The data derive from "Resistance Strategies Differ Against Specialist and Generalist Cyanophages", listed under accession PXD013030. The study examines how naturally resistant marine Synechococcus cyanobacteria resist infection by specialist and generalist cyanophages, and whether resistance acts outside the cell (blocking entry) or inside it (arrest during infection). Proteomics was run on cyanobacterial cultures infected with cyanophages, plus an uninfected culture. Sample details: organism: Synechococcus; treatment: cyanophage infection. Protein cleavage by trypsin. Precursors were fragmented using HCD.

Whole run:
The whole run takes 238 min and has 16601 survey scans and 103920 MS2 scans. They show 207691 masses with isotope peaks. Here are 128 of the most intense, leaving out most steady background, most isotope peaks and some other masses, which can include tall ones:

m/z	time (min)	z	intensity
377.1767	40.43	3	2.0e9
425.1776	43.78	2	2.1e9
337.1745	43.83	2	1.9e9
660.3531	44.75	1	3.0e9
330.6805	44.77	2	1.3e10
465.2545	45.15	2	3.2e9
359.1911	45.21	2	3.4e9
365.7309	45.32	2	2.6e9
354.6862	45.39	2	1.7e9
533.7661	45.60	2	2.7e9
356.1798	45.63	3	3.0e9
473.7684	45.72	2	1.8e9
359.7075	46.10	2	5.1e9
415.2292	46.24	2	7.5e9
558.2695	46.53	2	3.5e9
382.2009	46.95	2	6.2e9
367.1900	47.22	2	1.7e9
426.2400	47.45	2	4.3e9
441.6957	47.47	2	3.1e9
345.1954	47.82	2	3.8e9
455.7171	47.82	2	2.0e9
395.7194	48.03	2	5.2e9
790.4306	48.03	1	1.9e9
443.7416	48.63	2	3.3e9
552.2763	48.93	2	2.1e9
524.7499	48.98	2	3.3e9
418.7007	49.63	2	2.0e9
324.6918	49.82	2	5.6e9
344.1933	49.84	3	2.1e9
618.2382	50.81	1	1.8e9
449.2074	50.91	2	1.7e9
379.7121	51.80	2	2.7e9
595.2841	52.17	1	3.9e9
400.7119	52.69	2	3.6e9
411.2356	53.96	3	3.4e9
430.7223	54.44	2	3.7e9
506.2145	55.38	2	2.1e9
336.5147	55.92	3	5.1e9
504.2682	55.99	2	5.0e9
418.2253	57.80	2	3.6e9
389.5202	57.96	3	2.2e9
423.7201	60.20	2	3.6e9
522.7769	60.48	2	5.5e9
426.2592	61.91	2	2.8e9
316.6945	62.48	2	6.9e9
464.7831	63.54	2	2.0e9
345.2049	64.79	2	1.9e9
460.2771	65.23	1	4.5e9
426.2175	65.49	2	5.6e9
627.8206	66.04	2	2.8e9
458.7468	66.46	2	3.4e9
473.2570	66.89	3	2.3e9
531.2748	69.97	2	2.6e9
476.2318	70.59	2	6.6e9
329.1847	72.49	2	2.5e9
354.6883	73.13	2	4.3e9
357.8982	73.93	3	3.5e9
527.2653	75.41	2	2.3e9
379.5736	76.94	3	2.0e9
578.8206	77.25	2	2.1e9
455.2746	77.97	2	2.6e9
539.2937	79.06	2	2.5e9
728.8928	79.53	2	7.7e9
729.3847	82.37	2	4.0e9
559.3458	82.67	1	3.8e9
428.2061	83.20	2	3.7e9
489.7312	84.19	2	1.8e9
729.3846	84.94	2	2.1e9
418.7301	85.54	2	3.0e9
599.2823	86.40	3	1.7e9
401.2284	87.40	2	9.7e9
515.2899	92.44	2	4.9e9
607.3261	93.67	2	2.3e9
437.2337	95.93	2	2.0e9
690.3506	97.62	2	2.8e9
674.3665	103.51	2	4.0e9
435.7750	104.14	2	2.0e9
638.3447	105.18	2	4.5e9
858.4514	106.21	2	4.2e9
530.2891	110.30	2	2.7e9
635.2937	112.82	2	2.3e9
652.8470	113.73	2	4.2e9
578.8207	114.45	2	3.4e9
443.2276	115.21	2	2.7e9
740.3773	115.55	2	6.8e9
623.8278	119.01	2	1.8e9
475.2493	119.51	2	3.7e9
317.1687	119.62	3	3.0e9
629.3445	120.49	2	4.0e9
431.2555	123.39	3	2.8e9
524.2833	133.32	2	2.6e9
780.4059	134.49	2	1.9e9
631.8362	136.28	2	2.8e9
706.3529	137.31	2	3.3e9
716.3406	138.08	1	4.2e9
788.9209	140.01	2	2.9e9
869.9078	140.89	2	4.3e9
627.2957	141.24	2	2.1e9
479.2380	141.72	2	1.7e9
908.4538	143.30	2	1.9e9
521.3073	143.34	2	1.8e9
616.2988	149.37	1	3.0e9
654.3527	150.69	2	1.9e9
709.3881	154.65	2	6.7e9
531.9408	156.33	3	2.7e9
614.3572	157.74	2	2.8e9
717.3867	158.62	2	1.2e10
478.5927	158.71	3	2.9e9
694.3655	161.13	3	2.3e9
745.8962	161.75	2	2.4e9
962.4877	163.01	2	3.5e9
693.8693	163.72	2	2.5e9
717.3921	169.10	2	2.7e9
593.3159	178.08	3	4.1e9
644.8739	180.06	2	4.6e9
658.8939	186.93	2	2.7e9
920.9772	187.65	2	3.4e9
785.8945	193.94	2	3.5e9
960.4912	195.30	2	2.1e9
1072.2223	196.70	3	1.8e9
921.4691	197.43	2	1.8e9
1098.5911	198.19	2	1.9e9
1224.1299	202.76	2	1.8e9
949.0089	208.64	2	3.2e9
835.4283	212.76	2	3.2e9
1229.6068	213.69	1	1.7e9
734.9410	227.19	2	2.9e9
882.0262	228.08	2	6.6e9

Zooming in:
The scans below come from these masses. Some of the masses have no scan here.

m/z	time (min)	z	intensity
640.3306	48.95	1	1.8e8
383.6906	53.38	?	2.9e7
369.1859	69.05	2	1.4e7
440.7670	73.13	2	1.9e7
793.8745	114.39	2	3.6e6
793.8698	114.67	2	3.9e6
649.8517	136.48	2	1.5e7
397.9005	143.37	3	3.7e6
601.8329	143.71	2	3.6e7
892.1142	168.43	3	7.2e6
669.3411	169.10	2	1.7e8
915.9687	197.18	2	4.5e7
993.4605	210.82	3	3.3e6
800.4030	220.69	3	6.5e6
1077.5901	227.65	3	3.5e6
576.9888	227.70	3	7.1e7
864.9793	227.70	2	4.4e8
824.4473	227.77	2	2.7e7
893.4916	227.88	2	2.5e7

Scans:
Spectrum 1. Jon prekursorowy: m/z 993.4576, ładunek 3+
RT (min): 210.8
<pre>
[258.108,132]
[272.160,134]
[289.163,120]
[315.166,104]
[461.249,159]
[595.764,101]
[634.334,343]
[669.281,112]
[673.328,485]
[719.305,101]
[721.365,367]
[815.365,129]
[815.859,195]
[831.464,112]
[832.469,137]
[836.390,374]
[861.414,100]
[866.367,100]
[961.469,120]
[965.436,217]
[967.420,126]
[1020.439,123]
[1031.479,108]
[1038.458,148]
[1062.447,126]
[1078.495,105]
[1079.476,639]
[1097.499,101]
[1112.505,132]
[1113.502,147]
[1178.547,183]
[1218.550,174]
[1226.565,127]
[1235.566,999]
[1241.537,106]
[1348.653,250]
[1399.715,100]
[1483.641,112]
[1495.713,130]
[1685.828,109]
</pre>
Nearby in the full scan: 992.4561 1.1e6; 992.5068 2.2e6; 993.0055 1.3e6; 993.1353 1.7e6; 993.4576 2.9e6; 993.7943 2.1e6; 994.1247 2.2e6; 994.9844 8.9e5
Peak annotations: none
First choice: no peptide assigned

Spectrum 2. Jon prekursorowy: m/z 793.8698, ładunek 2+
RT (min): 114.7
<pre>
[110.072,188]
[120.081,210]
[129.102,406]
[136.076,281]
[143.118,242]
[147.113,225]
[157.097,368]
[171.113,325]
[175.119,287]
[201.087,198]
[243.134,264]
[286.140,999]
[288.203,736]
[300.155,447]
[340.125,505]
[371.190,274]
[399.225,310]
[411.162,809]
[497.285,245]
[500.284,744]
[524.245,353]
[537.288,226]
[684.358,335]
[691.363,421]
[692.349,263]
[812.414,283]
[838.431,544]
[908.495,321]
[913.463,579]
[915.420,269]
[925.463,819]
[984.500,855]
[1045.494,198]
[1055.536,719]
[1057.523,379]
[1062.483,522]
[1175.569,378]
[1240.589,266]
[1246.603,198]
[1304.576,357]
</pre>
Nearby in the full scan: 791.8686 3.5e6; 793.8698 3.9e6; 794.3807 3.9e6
Peak annotations: y1 (175.119) | y2 (288.203) | y4 (500.284) | y8 (915.420) | y9 (1062.483) | y10 (1175.569) | y11 (1246.603) | b3 (340.125) | b4 (411.162) | b5 (524.245) | imm(H) (110.072) | imm(F) (120.081)
First choice: SDHAIFNADDPDLR with an M+1 precursor 0.99

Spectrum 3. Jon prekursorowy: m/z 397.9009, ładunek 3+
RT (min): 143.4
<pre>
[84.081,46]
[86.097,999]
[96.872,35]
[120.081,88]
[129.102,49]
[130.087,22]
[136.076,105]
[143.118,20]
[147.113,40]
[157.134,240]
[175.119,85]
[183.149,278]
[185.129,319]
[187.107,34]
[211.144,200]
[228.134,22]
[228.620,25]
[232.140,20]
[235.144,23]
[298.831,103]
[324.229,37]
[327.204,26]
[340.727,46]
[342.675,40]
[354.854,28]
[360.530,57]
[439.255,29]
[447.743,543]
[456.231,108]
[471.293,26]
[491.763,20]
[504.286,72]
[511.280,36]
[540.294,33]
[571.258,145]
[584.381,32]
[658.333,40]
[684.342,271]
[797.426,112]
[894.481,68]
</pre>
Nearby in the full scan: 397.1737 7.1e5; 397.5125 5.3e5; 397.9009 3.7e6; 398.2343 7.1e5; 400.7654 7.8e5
Peak annotations: y1 (175.119) | y2 (232.140) | y4 (456.231) | y4 2+ (228.620) | y5 (571.258) | y6 (684.342) | y6 2+ (342.675) | y7 (797.426) | y8 (894.481) | y8 2+ (447.743) | y8 3+ (298.831) | y9 2+ (504.286) | b2 (185.129) | a2 (157.134) | internal LP-CO (183.149) | internal LP (211.144) | internal LPL (324.229) | internal PLLD (439.255) | imm(L/I) (86.097)
First choice: IALPLLDSHGR 0.99

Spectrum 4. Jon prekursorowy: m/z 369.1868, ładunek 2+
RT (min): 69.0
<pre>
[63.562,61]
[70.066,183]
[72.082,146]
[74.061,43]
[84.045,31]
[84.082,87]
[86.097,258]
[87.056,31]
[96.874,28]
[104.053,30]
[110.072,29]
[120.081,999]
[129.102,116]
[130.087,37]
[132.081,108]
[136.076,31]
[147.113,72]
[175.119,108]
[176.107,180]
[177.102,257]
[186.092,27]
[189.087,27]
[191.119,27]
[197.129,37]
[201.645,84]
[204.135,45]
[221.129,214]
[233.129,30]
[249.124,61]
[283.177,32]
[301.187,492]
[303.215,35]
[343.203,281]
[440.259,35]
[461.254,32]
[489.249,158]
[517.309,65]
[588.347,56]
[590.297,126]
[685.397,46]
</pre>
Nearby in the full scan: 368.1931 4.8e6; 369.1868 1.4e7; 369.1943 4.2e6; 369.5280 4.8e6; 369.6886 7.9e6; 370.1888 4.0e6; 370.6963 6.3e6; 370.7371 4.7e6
Peak annotations: y1 (147.113) | y2 (204.135) | y3 (301.187) | y5 (489.249) | y6 (590.297) | b2 (249.124) | y1-H2O (129.102) | y1-NH3 (130.087) | y3-H2O (283.177) | a2 (221.129) | imm(P) (70.066) | imm(T) (74.061) | imm(K-NH3) (84.082) | imm(M) (104.053) | imm(F) (120.081)
First choice: FTGMPGK 0.98

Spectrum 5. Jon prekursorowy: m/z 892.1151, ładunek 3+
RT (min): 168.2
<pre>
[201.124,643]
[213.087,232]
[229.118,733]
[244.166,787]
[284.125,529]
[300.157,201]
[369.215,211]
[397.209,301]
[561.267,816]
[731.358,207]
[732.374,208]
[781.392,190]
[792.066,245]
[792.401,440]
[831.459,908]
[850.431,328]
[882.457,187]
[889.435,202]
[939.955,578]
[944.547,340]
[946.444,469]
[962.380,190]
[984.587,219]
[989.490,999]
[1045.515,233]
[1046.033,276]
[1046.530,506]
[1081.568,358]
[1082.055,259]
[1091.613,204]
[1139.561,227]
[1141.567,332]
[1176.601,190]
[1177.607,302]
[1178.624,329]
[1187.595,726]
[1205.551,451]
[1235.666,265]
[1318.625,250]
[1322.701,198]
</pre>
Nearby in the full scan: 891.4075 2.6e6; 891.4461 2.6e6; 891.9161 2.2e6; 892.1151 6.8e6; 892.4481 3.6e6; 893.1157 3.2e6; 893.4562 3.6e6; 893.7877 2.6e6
Peak annotations: y13 2+ (781.392) | y15 2+ (889.435) | y16 2+ (939.955) | y17 2+ (989.490) | y18 2+ (1046.033) | y21 2+ (1187.595) | y21 3+ (792.066) | b2 (229.118) | b3 (300.157) | b4 (397.209) | a2 (201.124) | a4 (369.215) | internal APD (284.125) | y21 3+ isotope (792.401) | y18 2+ isotope (1046.530)
First choice: DLAPDAIVTTDVGQHQMWAAQHLR with an M+1 precursor 0.90

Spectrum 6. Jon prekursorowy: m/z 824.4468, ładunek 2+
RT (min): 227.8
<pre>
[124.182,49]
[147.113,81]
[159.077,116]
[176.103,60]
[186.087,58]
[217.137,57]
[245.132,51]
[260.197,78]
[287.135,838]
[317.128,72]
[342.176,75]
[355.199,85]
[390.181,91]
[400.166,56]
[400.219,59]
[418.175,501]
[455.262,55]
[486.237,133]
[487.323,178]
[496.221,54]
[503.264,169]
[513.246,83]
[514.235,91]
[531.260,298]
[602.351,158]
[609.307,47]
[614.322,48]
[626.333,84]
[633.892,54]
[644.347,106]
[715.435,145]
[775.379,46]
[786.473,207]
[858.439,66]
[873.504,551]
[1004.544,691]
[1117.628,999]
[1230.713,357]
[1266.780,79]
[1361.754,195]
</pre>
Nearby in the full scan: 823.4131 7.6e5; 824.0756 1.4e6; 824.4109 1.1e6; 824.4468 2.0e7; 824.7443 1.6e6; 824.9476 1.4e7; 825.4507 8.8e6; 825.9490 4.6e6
Peak annotations: y1 (147.113) | y2 (260.197) | y4 (487.323) | y5 (602.351) | y6 (715.435) | y7 (786.473) | y8 (873.504) | y9 (1004.544) | y10 (1117.628) | y11 (1230.713) | y12 (1361.754) | b2 (159.077) | b3 (287.135) | b4 (418.175) | b5 (531.260) | b6 (644.347) | b7 (775.379) | b4-H2O (400.166) | b5-H2O (513.246) | b5-NH3 (514.235) | b6-H2O (626.333) | a4 (390.181) | a5 (503.264) | internal GQ (186.087) | internal MI-CO (217.137) | internal MI (245.132) | internal GQM (317.128)
First choice: TGQMILMSAIDNLIK 0.99

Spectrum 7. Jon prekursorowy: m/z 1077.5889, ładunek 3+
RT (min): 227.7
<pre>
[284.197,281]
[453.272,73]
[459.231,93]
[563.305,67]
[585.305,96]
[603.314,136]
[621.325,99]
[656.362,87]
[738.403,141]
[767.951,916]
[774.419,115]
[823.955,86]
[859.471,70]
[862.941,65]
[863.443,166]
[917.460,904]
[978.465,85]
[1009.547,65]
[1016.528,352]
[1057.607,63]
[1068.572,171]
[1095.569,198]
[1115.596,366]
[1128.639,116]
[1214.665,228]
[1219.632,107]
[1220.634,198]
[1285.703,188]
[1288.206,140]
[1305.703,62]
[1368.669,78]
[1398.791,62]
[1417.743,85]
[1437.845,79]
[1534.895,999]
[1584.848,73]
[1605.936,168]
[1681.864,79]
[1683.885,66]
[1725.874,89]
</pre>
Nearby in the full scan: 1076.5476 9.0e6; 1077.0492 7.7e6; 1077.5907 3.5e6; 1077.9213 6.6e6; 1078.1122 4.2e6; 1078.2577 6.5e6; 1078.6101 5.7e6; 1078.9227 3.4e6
Peak annotations: y5 (563.305) | y9 (917.460) | y9 2+ (459.231) | y10 (1016.528) | y11 (1115.596) | y12 (1214.665) | y13 (1285.703) | y14 (1398.791) | y16 (1584.848) | y25 2+ (1288.206) | y28 2+ (1417.743) | b3 (284.197) | b7 (656.362) | b11 (1095.569) | b13 (1305.703) | internal PLLE (453.272)
First choice: VLALGDSPNDLPLLEVADLAVVVPGAEGPHPR 0.90
Likely also present: YTTALAPPLVAGAQTALDLIR (2+, m/z 1078.11): b6 (621.325) | y10 (1057.607) | y11 (1128.639) | y14 (1437.845) | y15 (1534.895) | y16 (1605.936)

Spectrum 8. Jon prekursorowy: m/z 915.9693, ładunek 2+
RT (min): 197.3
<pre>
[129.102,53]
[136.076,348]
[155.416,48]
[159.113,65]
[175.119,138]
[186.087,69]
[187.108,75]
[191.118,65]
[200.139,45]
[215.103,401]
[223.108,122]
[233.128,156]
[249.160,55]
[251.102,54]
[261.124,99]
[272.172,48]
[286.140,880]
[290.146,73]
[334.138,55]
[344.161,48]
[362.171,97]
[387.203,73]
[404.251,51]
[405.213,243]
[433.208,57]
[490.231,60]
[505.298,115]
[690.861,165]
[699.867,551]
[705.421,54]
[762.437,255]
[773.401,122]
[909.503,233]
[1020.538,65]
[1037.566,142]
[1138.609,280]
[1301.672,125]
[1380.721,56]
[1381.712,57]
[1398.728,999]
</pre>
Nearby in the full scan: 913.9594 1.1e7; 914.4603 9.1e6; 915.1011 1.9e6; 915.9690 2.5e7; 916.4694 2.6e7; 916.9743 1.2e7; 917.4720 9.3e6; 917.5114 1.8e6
Peak annotations: y4 (404.251) | y5 (505.298) | y7 (705.421) | y8 (762.437) | y9 (909.503) | y10 (1037.566) | y11 (1138.609) | y12 (1301.672) | y13 (1398.728) | y13 2+ (699.867) | y14 2+ (773.401) | b2 (215.103) | b3 (286.140) | b4 (433.208) | y1-H2O (129.102) | y10-NH3 (1020.538) | y13-H2O (1380.721) | y13-NH3 (1381.712) | y13-H2O 2+ (690.861) | a2 (187.108) | a4 (405.213) | internal PY-CO (233.128) | internal PY (261.124) | internal DAF (334.138) | internal PYT-H2O (344.161) | internal PYT (362.171) | internal PYTQ (490.231) | imm(Y) (136.076)
First choice: VDAFPYTQFGSITGSLK 0.99

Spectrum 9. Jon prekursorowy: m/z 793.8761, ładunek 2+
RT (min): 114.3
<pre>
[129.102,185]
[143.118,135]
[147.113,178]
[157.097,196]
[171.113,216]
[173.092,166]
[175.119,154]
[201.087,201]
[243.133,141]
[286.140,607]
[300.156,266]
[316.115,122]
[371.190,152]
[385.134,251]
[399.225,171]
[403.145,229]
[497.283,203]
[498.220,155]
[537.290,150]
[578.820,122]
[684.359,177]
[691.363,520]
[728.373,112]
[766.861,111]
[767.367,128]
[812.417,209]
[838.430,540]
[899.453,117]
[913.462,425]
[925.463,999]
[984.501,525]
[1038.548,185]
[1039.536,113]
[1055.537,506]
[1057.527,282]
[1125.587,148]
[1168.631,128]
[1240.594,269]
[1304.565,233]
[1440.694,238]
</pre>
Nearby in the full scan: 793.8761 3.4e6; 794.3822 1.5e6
Peak annotations: y1 (175.119)
First choice: SDHAIFNADDPDLR with an M+1 precursor 0.25 or ISTPEQFEAYWSK with an M+1 precursor 0.05
More than one peptide fits the precursor and some of the fragments.

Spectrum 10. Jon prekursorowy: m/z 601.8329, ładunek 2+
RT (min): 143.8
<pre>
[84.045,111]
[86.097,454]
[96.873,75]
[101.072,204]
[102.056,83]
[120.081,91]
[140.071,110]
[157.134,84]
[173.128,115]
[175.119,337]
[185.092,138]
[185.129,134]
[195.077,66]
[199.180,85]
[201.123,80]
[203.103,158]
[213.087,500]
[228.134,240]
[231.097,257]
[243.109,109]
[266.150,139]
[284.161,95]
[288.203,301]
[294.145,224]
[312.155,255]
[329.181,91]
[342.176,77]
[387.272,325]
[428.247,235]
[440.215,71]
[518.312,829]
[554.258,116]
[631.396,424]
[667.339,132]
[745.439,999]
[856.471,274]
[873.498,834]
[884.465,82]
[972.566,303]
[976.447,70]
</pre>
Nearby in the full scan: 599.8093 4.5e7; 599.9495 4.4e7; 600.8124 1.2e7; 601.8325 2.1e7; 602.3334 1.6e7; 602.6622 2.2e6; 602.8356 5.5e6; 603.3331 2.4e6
Peak annotations: y1 (175.119) | y2 (288.203) | y3 (387.272) | y4 (518.312) | y5 (631.396) | y6 (745.439) | y7 (873.498) | y8 (972.566) | b2 (231.097) | y7-NH3 (856.471) | b2-H2O (213.087) | b3-H2O (312.155) | b4-H2O (440.215) | b5-H2O (554.258) | b6-H2O (667.339) | a1 (102.056) | a2 (203.103) | internal TV-CO (173.128) | internal TV (201.123) | internal VQ (228.134) | internal QN (243.109) | internal TVQ (329.181) | internal VQN (342.176) | imm(E-H2O) (84.045) | imm(L/I) (86.097) | imm(Q) (101.072)
First choice: ETVQNIMVLR 0.99

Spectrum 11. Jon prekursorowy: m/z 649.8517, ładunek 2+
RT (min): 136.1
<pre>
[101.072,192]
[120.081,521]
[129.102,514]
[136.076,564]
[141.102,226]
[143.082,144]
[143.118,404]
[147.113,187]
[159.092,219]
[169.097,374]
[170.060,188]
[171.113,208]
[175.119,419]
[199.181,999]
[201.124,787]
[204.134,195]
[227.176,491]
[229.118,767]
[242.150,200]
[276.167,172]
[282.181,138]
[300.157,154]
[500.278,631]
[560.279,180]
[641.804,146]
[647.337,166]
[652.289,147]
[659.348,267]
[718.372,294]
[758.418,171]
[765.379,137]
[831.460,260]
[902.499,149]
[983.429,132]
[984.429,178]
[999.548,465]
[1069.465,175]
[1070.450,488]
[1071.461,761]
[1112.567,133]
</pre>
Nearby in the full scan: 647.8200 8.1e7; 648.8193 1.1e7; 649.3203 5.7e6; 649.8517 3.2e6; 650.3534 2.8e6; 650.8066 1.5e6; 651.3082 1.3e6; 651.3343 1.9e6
Peak annotations: y1 (147.113) | y2 (204.134) | y6 (647.337) | y7 (718.372) | y8 (831.460) | y9 (902.499) | y10 (999.548) | y10 2+ (500.278) | b2 (229.118) | b3 (300.157) | y1-H2O (129.102) | a2 (201.124) | internal IAP (282.181)
First choice: DIAPALALNTN[Deamidated]GK 0.80 or DIAPALALN[Deamidated]TNGK 0.15
Localization is not certain.

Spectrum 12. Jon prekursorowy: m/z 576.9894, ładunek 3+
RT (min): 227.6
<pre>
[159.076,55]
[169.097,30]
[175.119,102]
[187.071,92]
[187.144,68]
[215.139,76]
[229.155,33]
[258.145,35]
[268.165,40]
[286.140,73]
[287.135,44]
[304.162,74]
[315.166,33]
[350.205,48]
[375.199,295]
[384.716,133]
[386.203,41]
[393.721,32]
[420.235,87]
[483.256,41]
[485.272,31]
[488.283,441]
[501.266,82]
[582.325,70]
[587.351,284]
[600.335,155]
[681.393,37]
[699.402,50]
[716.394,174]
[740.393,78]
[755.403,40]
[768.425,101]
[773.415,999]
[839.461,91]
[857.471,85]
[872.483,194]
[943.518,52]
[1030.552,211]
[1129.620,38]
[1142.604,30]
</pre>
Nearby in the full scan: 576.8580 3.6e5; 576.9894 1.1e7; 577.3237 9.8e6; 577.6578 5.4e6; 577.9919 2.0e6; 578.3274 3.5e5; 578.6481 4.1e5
Peak annotations: y1 (175.119) | y2 (304.162) | y3 (375.199) | y4 (488.283) | y5 (587.351) | y6 (716.394) | y7 (773.415) | y8 (872.483) | y9 (943.518) | y10 (1030.552) | y11 (1129.620) | b2 (215.139) | b5 (501.266) | b6 (600.335) | b7 (699.402) | b9 (857.471) | b12 (1142.604) | y2-NH3 (287.135) | y7-H2O (755.403) | b3-H2O (268.165) | b5-H2O (483.256) | b6-H2O (582.325) | b7-H2O (681.393) | b8-H2O (768.425) | b9-H2O (839.461) | a2 (187.144) | internal AS (159.076) | internal GE (187.071) | internal VSA (258.145) | internal VGE (286.140) | internal SQV (315.166) | internal ASQV (386.203)
First choice: LTASQVVSAVGEVLAER 0.99

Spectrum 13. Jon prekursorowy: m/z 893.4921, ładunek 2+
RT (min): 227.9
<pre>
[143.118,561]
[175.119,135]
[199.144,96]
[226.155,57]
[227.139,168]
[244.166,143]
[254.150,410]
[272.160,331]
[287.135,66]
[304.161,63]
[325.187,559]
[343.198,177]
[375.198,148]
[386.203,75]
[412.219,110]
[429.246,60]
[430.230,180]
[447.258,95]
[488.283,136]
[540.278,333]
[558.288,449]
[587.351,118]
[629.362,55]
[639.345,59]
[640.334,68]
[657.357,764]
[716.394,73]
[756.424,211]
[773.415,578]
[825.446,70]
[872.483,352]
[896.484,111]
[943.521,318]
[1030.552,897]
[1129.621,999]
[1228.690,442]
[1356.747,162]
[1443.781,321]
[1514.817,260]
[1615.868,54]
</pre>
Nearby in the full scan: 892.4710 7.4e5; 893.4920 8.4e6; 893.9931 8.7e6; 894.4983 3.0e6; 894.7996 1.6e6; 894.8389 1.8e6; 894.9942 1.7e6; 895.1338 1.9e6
Compared with scan 12, the neutral mass is about 57.02 Da heavier. Recurring here: scan 12's y4, y5, y6, y7, y8, y9, y10 and y11. Moved by the same mass: scan 12's b2 to 272.160, b5 to 558.288, b6 to 657.357, b7 to 756.424.
Peak annotations: y1 (175.119) | y2 (304.161) | y3 (375.198) | y4 (488.283) | y5 (587.351) | y6 (716.394) | y7 (773.415) | y8 (872.483) | y9 (943.521) | y10 (1030.552) | y11 (1129.621) | y12 (1228.690) | y13 (1356.747) | y14 (1443.781) | y15 (1514.817) | y16 (1615.868) | b2 (272.160) | b3 (343.198) | b4 (430.230) | b5 (558.288) | b6 (657.357) | b7 (756.424) | y2-NH3 (287.135) | b2-H2O (254.150) | b3-H2O (325.187) | b4-H2O (412.219) | b5-H2O (540.278) | b6-H2O (639.345) | b6-NH3 (640.334) | b8-H2O (825.446) | b9-H2O (896.484) | a1 (143.118) | a2 (244.166) | a6 (629.362) | internal VV (199.144) | internal ASQV (386.203)
First choice: [Carbamidomethyl]-LTASQVVSAVGEVLAER 0.80

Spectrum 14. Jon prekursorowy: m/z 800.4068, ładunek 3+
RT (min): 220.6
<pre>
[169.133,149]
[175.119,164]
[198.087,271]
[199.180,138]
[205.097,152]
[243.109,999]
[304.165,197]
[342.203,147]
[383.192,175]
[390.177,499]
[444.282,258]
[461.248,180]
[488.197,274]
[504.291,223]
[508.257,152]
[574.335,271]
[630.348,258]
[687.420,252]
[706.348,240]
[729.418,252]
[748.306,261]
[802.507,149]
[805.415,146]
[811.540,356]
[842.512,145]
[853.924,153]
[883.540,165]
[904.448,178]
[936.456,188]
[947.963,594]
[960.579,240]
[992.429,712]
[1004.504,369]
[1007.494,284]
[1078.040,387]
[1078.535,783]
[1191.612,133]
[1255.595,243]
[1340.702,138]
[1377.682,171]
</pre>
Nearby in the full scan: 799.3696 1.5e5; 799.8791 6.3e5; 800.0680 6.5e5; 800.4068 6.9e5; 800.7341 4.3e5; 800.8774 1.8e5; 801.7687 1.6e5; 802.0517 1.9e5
Peak annotations: none
First choice: unassigned

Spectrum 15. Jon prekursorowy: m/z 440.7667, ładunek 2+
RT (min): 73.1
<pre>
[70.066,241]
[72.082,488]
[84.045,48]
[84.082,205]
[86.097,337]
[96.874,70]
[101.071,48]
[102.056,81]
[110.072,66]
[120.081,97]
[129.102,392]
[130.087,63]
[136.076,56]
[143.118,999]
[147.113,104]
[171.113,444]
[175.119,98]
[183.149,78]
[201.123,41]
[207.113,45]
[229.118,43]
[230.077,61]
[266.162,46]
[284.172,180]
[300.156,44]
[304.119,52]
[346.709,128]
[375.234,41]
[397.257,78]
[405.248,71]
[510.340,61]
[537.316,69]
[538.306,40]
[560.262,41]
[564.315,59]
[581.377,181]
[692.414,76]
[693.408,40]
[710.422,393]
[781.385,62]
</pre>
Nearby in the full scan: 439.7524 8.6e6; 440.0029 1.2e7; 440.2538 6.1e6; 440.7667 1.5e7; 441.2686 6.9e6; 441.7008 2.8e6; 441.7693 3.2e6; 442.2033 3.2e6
Peak annotations: y1 (147.113) | y2 (284.172) | y3 (397.257) | y4 (510.340) | y5 (581.377) | y6 (710.422) | y7 2+ (405.248) | b2 (171.113) | b3 (300.156) | y1-H2O (129.102) | y1-NH3 (130.087) | y2-H2O (266.162) | y6-H2O (692.414) | y6-H2O 2+ (346.709) | a2 (143.118) | internal VE-CO (201.123) | internal VE (229.118) | imm(V) (72.082) | imm(E-H2O) (84.045) | imm(K-NH3) (84.082) | imm(L/I) (86.097) | imm(E) (102.056) | imm(H) (110.072)
First choice: AVEALLHK 0.99

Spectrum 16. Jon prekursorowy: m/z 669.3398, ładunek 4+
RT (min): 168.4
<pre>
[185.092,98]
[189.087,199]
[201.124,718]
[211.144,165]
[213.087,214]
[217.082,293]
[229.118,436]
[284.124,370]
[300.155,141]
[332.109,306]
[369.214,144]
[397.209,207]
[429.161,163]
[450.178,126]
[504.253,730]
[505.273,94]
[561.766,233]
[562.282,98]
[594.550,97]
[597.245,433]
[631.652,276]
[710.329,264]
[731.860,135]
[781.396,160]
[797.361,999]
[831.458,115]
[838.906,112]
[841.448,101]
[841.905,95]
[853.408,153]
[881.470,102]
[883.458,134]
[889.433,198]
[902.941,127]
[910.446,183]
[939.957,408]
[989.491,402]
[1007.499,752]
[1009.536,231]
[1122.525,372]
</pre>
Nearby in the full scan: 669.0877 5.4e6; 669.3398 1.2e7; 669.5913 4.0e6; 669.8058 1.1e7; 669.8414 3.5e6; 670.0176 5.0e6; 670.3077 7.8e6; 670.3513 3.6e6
Peak annotations: y7 (881.470) | y12 2+ (731.860) | y13 2+ (781.396) | y14 2+ (838.906) | y15 2+ (889.433) | y16 2+ (939.957) | y17 2+ (989.491) | b2 (229.118) | b3 (300.155) | b4 (397.209) | y9-NH3 2+ (562.282) | a2 (201.124) | a4 (369.214) | internal APD (284.124)
First choice: DLAPDAIVTTDVGQHQMWAAQHLR with an M+1 precursor 0.90

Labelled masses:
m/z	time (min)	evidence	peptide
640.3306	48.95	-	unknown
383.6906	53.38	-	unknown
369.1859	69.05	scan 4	FTGMPGK
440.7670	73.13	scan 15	AVEALLHK
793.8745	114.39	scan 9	SDHAIFNADDPDLR with an M+1 precursor (only a guess)
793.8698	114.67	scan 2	SDHAIFNADDPDLR with an M+1 precursor
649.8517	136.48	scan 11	DIAPALALNTN[Deamidated]GK (site uncertain)
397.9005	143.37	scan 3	IALPLLDSHGR
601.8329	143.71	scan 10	ETVQNIMVLR
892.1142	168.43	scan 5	DLAPDAIVTTDVGQHQMWAAQHLR with an M+1 precursor
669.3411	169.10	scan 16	DLAPDAIVTTDVGQHQMWAAQHLR with an M+1 precursor
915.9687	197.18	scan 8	VDAFPYTQFGSITGSLK
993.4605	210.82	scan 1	unknown
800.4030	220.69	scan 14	unknown
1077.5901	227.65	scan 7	VLALGDSPNDLPLLEVADLAVVVPGAEGPHPR
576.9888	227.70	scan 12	LTASQVVSAVGEVLAER
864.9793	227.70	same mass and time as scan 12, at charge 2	LTASQVVSAVGEVLAER
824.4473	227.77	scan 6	TGQMILMSAIDNLIK
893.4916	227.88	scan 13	[Carbamidomethyl]-LTASQVVSAVGEVLAER (uncertain)